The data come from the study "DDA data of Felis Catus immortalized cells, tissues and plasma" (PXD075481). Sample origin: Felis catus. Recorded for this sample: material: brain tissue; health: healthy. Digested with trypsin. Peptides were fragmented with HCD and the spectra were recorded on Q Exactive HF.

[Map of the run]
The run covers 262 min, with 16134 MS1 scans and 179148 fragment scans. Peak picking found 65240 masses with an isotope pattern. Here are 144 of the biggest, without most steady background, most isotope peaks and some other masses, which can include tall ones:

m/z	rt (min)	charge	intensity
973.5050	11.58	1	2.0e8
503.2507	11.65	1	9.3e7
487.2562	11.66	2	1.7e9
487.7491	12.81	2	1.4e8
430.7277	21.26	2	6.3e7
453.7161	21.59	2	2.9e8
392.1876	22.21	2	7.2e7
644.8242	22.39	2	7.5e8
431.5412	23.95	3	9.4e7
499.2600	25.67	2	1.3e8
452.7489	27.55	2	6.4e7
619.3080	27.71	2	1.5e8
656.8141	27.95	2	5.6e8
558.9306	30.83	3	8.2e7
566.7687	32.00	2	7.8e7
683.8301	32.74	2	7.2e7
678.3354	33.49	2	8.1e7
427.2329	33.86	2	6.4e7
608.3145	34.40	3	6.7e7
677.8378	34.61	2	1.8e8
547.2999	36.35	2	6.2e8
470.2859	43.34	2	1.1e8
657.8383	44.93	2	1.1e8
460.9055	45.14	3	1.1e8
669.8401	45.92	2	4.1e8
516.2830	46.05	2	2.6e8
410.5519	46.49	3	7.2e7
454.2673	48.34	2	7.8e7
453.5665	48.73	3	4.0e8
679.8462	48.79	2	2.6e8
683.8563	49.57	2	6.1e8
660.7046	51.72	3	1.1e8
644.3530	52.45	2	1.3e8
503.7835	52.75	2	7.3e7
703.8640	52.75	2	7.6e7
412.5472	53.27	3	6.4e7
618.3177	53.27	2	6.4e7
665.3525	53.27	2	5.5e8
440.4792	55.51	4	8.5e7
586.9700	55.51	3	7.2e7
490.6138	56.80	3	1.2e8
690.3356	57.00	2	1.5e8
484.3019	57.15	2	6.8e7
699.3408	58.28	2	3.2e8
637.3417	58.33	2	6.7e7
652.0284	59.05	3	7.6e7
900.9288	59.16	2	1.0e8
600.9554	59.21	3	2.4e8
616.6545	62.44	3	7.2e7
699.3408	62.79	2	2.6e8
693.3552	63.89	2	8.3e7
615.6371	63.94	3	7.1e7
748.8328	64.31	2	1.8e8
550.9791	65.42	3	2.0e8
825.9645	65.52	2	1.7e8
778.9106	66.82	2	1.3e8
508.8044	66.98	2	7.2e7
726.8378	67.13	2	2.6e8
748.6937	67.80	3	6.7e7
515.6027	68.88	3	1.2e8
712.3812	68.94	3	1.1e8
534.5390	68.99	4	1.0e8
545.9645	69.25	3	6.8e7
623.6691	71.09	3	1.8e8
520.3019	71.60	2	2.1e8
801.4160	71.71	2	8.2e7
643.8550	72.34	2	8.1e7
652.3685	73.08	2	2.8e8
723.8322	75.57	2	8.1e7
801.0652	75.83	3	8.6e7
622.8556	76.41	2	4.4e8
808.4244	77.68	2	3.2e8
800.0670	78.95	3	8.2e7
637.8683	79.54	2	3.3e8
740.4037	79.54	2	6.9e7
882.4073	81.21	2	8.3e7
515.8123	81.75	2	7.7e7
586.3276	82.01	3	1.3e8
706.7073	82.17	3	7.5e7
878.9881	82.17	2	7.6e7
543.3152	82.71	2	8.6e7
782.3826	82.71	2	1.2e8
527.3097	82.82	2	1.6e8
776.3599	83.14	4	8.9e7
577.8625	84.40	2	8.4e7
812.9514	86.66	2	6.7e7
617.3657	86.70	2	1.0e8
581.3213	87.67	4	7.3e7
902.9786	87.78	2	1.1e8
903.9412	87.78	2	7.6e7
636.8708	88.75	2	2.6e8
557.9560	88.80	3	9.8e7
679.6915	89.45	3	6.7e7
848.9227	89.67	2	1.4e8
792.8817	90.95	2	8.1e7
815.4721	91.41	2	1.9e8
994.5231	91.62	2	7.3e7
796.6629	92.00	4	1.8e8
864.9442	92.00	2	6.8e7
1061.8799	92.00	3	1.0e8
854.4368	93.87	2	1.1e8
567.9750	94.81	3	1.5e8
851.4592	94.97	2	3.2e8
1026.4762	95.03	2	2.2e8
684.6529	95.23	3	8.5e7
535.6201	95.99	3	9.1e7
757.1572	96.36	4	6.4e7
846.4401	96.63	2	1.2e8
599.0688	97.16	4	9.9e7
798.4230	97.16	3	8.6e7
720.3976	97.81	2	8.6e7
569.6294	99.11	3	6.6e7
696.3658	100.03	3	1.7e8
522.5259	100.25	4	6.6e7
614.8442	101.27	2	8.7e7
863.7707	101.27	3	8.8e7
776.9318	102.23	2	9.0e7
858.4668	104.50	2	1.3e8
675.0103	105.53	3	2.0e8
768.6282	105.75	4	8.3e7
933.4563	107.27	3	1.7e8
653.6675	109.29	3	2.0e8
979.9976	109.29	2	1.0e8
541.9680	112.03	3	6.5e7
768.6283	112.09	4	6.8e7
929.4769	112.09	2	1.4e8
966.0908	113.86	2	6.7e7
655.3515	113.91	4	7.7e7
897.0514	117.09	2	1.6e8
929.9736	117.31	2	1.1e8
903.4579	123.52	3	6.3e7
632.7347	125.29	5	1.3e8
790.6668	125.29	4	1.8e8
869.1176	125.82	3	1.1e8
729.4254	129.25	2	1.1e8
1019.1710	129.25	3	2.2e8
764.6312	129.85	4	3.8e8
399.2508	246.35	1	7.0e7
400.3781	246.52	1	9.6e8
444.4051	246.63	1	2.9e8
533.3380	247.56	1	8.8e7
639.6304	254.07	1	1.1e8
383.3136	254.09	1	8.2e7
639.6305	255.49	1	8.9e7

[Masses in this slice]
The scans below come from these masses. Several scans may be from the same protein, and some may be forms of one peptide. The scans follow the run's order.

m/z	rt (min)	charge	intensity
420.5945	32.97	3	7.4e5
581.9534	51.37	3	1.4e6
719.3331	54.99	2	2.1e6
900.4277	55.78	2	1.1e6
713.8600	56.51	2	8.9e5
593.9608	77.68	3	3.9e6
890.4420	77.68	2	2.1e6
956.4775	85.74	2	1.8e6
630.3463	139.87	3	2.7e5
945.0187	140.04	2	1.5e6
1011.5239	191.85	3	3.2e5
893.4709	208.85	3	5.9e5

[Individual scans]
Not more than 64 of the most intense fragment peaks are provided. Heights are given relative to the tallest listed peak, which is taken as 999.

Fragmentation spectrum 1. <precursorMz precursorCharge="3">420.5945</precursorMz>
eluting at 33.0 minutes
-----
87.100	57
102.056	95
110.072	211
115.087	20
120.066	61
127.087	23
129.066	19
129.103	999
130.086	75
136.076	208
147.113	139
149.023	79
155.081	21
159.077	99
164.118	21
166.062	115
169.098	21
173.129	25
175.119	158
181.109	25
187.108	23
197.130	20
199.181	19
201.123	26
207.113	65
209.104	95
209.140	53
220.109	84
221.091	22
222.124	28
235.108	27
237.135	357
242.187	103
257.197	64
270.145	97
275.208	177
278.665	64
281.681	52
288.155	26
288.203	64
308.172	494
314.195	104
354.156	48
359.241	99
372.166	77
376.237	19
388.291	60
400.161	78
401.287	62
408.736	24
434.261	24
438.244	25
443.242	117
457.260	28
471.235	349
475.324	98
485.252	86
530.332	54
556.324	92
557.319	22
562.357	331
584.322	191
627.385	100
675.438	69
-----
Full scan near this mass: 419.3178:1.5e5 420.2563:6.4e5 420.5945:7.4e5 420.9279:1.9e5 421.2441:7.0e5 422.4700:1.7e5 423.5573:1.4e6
Peptide: VHAYIISSLKK picked at isotope +1 (confidence 90%)
Fragment assignments:
immonium H	110.07
y1-H2O	129.10
y1-NH3	130.09
immonium Y	136.08
y1	147.11
internal-IS-CO	173.13
internal-HA-CO	181.11
internal-IS	201.12
internal-AY-CO	207.11
internal-HA	209.10
a2	209.14
internal-AY	235.11
b2	237.14
internal-LK	242.19
y2-H2O	257.20
internal-ISS-H2O	270.15
y2	275.21
y5^2+	281.68
internal-ISS	288.16
b3	308.17
internal-HAY	372.17
y3	388.29
a4	443.24
b4	471.24
y4	475.32
internal-HAYI	485.25
a5	556.32
y5	562.36
b5	584.32
y6	675.44

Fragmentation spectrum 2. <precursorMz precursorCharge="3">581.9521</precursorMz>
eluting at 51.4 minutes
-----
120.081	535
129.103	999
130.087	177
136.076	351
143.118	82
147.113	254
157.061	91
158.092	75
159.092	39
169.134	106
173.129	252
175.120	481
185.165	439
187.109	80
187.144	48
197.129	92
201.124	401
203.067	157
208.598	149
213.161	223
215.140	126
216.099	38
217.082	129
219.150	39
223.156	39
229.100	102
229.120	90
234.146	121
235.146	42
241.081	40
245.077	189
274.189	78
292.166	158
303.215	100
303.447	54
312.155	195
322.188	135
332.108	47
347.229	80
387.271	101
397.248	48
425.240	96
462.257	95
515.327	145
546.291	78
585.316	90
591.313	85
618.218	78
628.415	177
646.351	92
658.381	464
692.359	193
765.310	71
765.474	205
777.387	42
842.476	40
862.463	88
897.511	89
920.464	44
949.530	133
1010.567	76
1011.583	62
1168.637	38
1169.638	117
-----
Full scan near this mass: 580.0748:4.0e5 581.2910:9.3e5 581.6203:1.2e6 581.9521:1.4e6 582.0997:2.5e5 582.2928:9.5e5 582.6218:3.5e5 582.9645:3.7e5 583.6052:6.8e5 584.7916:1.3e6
Peptide: unknown

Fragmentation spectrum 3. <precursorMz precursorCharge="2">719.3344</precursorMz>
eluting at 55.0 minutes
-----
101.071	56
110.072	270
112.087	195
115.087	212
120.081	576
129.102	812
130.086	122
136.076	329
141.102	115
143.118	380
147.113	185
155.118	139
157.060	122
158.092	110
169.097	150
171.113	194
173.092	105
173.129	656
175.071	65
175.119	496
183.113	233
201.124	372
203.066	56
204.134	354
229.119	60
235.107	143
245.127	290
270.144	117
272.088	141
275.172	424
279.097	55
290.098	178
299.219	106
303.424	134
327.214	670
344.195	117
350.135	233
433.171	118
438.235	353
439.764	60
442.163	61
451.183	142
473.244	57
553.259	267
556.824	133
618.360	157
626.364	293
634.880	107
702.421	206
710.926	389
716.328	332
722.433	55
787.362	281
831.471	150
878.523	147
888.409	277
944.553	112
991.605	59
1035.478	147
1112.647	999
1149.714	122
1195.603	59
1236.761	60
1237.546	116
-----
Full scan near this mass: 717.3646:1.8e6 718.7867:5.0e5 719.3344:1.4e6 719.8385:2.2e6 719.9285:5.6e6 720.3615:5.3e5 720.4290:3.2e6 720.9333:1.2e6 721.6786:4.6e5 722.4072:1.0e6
Peptide: LSSDFTAYDYAGK (confidence 99%)
Fragment assignments:
immonium F	120.08
y1-H2O	129.10
y1-NH3	130.09
immonium Y	136.08
y1	147.11
a2	173.13
b2-H2O	183.11
b2	201.12
y2	204.13
b3-H2O	270.14
internal-SSD-H2O	272.09
y3	275.17
internal-SSD	290.10
internal-SDF	350.14
y4	438.24
internal-YDY	442.16
internal-SDFT	451.18
y5	553.26
y6	716.33
y7	787.36
y8	888.41
y9	1035.48
y11	1237.55

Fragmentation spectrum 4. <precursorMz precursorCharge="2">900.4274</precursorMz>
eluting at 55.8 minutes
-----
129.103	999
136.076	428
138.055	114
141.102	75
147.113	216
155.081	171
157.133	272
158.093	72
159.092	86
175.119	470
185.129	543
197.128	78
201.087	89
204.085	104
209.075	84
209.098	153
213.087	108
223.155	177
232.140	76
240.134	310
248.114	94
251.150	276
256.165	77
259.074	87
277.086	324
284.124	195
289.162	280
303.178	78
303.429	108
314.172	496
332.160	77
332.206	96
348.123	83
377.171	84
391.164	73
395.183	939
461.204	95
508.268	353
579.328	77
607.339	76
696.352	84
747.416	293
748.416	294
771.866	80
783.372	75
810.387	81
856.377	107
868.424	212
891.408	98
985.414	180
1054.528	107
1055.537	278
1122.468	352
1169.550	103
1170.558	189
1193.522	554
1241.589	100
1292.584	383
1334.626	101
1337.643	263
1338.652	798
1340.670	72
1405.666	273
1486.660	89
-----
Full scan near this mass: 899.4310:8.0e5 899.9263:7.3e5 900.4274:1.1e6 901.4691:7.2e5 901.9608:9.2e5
Peptide: AWHLVAHEC(+57.02)PNYFR (confidence 99%)
Fragment assignments:
immonium Y	136.08
y1-NH3	158.09
immonium W	159.09
y1	175.12
b3-H2O	377.17
b3	395.18
b4	508.27
b5	607.34
y5	696.35
y12^2+	771.87
y6	856.38
y7	985.41
y8	1122.47
y9	1193.52
y10	1292.58
y11	1405.67

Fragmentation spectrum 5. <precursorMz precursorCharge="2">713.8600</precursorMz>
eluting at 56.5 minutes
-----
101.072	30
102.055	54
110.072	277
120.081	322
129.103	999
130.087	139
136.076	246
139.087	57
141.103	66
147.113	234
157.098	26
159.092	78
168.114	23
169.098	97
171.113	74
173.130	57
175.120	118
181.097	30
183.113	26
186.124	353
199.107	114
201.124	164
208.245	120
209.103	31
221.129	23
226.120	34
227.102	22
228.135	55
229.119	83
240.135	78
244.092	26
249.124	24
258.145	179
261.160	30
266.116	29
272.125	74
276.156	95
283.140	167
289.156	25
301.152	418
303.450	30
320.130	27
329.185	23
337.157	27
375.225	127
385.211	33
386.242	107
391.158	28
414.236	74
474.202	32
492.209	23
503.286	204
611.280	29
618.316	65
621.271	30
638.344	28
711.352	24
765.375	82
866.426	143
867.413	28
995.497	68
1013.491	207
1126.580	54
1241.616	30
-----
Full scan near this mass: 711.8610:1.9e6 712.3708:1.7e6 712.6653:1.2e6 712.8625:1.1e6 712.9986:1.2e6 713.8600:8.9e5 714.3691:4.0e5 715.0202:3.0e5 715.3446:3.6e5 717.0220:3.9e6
Peptide: GKDIFTFDGAVEK (confidence 99%)
Fragment assignments:
immonium E	102.06
immonium F	120.08
y1-H2O	129.10
y1-NH3	130.09
y1	147.11
b2-H2O	168.11
b2-NH3	169.10
internal-AV	171.11
b2	186.12
internal-DI-CO	201.12
internal-FT-CO	221.13
internal-GAV	228.14
internal-DI	229.12
internal-DGA	244.09
internal-FT	249.12
y2-H2O	258.15
internal-IF	261.16
y2	276.16
b3-H2O	283.14
b3	301.15
y3	375.23
a4	386.24
b4	414.24
y5	503.29
y6	618.32
y7	765.38
y8	866.43
y9	1013.49
y10	1126.58
y11	1241.62

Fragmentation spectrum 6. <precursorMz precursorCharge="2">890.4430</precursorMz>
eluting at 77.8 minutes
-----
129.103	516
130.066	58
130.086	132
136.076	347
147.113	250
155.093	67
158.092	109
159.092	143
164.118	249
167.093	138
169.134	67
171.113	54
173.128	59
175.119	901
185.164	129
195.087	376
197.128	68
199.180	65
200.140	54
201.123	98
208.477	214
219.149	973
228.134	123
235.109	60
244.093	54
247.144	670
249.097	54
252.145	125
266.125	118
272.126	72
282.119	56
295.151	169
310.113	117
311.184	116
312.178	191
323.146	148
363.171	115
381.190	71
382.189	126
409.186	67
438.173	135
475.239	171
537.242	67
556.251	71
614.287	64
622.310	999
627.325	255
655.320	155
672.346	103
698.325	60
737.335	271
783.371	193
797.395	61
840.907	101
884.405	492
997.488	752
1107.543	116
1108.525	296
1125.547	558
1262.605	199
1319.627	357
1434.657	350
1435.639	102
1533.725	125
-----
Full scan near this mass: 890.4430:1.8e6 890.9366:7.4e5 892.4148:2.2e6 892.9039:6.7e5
Peptide: VFVDGHQLFDFYHR (confidence 99%)
Fragment assignments:
immonium Y	136.08
y1-NH3	158.09
internal-GH-CO	167.09
y1	175.12
internal-GH	195.09
a2	219.15
b2	247.14
internal-HQ	266.13
internal-VDG	272.13
y2-NH3	295.15
internal-DGH	310.11
y2	312.18
internal-GHQ	323.15
internal-VDGH	409.19
internal-DGHQ	438.17
y3	475.24
y4	622.31
a6	627.33
b6	655.32
y5	737.34
b7	783.37
y13^2+	840.91
y6	884.41
y7	997.49
y8-H2O	1107.54
y8-NH3	1108.53
y8	1125.55
y9	1262.61
y10	1319.63
y11	1434.66
y12	1533.73

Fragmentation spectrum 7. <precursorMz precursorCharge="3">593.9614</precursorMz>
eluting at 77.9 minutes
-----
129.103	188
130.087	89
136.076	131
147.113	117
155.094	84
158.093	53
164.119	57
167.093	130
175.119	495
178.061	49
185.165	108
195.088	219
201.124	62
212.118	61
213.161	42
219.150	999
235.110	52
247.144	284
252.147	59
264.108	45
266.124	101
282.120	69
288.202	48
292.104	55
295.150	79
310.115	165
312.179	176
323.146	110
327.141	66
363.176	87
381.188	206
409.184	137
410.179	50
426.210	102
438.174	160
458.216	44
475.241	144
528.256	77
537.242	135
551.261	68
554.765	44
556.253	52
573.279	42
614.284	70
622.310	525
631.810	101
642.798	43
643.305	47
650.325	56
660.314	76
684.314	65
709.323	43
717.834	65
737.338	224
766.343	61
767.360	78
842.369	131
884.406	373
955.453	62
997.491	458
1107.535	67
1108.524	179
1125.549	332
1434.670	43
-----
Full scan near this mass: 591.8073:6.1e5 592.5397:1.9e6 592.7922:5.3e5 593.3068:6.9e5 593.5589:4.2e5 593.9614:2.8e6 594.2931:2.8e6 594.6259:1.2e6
Same neutral mass as scan 6, in a different charge state and at about the same time. Recurring here: scan 6's y1, y2, y3, y4, y5, y6, y7 and y8.
Peptide: VFVDGHQLFDFYHR (confidence 99%)
Fragment assignments:
immonium Y	136.08
y1-NH3	158.09
internal-GH-CO	167.09
y1	175.12
internal-GH	195.09
a2	219.15
b2	247.14
internal-HQ	266.12
y2-NH3	295.15
internal-DGH	310.12
y2	312.18
internal-GHQ	323.15
internal-VDGH	409.18
internal-DGHQ	438.17
y3-NH3	458.22
y3	475.24
y8-NH3^2+	554.77
y4	622.31
y9^2+	631.81
y10^2+	660.31
y11-NH3^2+	709.32
y11^2+	717.83
y5	737.34
y12^2+	767.36
y6	884.41
y7	997.49
y8-H2O	1107.54
y8-NH3	1108.52
y8	1125.55

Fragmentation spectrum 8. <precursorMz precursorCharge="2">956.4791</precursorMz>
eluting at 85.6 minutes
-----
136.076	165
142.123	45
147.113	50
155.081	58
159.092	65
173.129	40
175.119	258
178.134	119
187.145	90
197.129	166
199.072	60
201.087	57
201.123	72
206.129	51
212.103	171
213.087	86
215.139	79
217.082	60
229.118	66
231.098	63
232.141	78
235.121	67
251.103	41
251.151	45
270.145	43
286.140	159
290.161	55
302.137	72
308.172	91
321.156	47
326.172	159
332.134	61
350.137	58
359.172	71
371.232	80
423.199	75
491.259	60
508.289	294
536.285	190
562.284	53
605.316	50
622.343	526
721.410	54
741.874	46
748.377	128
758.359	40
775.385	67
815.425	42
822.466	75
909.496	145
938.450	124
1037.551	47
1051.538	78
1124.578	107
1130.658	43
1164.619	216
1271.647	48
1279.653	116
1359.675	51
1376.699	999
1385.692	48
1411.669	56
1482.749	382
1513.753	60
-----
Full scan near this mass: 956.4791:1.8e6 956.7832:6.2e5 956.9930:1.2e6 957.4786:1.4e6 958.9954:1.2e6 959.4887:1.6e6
Peptide: LDGLHPDLIYNVSWNR (confidence 99%)
Fragment assignments:
immonium Y	136.08
immonium W	159.09
y1	175.12
a2	201.12
internal-PD	213.09
b2	229.12
internal-HP	235.12
internal-LH	251.15
b3	286.14
internal-GLH	308.17
internal-PDL	326.17
internal-DGLH	423.20
a5	508.29
b5	536.29
y6-NH3	758.36
y6	775.39
y7	938.45
y8	1051.54
y9	1164.62
y10	1279.65
y11-NH3	1359.68
y11	1376.70
y12	1513.75

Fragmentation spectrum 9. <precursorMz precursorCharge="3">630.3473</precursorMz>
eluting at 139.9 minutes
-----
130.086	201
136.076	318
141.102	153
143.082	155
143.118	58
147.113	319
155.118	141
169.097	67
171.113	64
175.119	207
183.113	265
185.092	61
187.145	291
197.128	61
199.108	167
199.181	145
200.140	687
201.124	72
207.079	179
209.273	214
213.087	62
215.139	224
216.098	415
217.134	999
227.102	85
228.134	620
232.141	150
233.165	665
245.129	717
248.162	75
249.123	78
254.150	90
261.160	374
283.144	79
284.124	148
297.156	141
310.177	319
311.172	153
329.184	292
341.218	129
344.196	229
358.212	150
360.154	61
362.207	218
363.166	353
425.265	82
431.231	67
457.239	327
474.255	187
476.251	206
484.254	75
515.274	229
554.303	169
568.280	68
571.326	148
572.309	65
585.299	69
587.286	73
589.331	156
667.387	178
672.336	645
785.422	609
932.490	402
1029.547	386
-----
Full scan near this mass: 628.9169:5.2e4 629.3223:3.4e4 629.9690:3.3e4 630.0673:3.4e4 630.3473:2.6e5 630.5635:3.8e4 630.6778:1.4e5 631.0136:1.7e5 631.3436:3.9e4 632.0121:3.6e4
Peptide: IFTLNLSAPFISQFYK (confidence 99%)
Fragment assignments:
y1-NH3	130.09
immonium Y	136.08
y1	147.11
a2	233.17
b2	261.16
y2	310.18
internal-TLN-H2O	311.17
internal-TLN	329.18
internal-LNL	341.22
b3-H2O	344.20
internal-PFI	358.21
b3	362.21
internal-SQF	363.17
y3	457.24
internal-FTLN	476.25
y8^2+	515.27
y4-NH3	568.28
b5-H2O	571.33
b5-NH3	572.31
y4	585.30
b5	589.33
y5	672.34
y6	785.42
y7	932.49
y8	1029.55

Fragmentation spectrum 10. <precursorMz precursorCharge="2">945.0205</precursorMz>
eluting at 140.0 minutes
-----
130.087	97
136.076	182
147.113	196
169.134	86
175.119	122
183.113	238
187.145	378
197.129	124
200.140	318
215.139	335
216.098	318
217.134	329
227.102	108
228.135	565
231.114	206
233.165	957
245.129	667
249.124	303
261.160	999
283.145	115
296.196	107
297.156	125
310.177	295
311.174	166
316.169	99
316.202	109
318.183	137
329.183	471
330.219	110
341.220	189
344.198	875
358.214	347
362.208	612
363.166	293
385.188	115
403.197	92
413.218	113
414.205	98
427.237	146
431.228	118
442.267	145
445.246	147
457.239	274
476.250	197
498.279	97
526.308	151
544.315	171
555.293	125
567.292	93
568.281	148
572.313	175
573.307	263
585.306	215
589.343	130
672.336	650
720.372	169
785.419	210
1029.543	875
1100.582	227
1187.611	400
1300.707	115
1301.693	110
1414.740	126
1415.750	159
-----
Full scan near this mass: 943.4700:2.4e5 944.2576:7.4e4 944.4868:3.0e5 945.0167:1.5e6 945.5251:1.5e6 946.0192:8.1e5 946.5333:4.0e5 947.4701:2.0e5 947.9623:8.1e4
The same neutral mass as scan 9, in a different charge state and at about the same time. The peaks in common include scan 9's b2, b3, y1, y2, y4, y5, y6 and y8.
Peptide: IFTLNLSAPFISQFYK (confidence 99%)
Fragment assignments:
y1-NH3	130.09
immonium Y	136.08
y1	147.11
internal-TL-CO	187.15
internal-TL-H2O	197.13
internal-LN-CO	200.14
internal-TL	215.14
internal-SQ	216.10
internal-PF-CO	217.13
internal-LN	228.14
internal-FT-H2O	231.11
a2	233.17
internal-PF	245.13
internal-FT	249.12
b2	261.16
y2	310.18
internal-TLN-H2O	311.17
internal-APF	316.17
internal-TLN	329.18
internal-LNL	341.22
b3-H2O	344.20
internal-PFI	358.21
b3	362.21
internal-SQF	363.17
internal-SAPF	403.20
internal-TLNL	442.27
internal-PFIS	445.25
internal-FTLN	476.25
y4-H2O	567.29
y4-NH3	568.28
b5-NH3	572.31
internal-PFISQ	573.31
y4	585.31
y5	672.34
internal-PFISQF	720.37
y6	785.42
y8	1029.54
y9	1100.58
y10	1187.61
y11	1300.71
y12	1414.74
b13-NH3	1415.75

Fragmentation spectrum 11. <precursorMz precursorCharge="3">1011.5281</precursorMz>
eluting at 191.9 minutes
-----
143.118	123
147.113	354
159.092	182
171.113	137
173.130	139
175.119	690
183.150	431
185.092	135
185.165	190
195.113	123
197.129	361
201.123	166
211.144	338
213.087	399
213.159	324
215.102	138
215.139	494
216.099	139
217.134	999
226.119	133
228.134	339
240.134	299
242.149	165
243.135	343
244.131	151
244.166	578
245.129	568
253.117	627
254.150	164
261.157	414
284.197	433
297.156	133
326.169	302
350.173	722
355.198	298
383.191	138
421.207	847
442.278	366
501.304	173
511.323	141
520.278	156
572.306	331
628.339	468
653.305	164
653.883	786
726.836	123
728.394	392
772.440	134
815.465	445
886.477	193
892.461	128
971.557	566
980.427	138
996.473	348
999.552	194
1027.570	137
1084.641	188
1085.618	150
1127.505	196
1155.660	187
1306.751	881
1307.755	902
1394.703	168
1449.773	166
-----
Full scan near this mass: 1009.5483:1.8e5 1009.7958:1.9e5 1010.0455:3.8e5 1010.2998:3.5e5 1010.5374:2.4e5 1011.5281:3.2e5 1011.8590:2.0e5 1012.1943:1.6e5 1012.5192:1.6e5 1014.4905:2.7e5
Peptide: FPPFSSAYTELETIMYALGVGASVKEPK (confidence 90%)
Fragment assignments:
y1	147.11
internal-GAS	216.10
a2	217.13
internal-VGA	228.13
y4-H2O^2+	242.15
y2	244.17
b2	245.13
y3-H2O	355.20
y4	501.30
y8	815.47
y10	971.56
y11	1084.64
b10	1127.51
y26^2+	1394.70
y14	1449.77

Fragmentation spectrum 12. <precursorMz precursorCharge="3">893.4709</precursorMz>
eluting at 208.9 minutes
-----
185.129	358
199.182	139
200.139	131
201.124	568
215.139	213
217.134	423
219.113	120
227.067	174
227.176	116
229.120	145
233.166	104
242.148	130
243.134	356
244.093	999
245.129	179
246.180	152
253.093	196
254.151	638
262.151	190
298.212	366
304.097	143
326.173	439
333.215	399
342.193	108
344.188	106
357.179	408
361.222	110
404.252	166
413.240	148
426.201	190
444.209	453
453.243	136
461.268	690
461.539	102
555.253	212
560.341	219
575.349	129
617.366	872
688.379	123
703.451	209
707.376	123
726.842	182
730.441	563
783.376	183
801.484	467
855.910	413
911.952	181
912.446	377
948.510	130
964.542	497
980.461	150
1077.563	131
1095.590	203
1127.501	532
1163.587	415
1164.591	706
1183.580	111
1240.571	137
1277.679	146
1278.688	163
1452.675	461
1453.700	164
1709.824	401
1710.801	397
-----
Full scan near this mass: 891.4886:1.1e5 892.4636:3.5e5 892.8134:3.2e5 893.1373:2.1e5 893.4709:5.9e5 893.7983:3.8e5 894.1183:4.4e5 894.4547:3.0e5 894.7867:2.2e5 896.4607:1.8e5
Compared with scan 11, the neutral mass is about 354.17 Da lighter. Shared peaks include that scan's b2 and b10. Shifted by that mass: scan 11's y14 to 1095.59 (y11 here).
Peptide: FPPFSSAYTELETIMYALGVGASVK (confidence 99%)
Fragment assignments:
a2	217.13
internal-ALG	242.15
b2	245.13
y2	246.18
y3	333.22
y4	404.25
y5	461.27
y6	560.34
y7	617.37
y8	730.44
y9	801.48
y10	964.54
b9-H2O	980.46
y11-H2O	1077.56
y11	1095.59
b10	1127.50
b11	1240.57
b13-H2O	1452.68

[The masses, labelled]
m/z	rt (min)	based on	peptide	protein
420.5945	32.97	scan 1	VHAYIISSLKK picked at isotope +1	EHD3
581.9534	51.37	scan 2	unassigned	-
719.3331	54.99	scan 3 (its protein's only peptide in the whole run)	LSSDFTAYDYAGK	COX7A2L (rests on one peptide)
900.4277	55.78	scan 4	AWHLVAHEC(+57.02)PNYFR	NADP-dependent oxidoreductase domain-containing protein (A0ABI7ZPU9)
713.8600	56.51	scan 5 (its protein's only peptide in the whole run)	GKDIFTFDGAVEK	CD47 (rests on one peptide)
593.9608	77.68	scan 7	VFVDGHQLFDFYHR	Galectin (A0ABI7ZK00)
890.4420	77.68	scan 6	VFVDGHQLFDFYHR	Galectin (A0ABI7ZK00)
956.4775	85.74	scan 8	LDGLHPDLIYNVSWNR	CORO1B
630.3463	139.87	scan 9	IFTLNLSAPFISQFYK	ADK
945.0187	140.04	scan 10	IFTLNLSAPFISQFYK	ADK
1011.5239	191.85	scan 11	FPPFSSAYTELETIMYALGVGASVKEPK	HSD17B4
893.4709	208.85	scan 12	FPPFSSAYTELETIMYALGVGASVK	HSD17B4

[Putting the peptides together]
- Scans 11 and 12: 2 peptides of Ketoreductase domain-containing protein (HSD17B4, A0ABI7YHU8). These scans cover residues 332-359 of its 756 residues.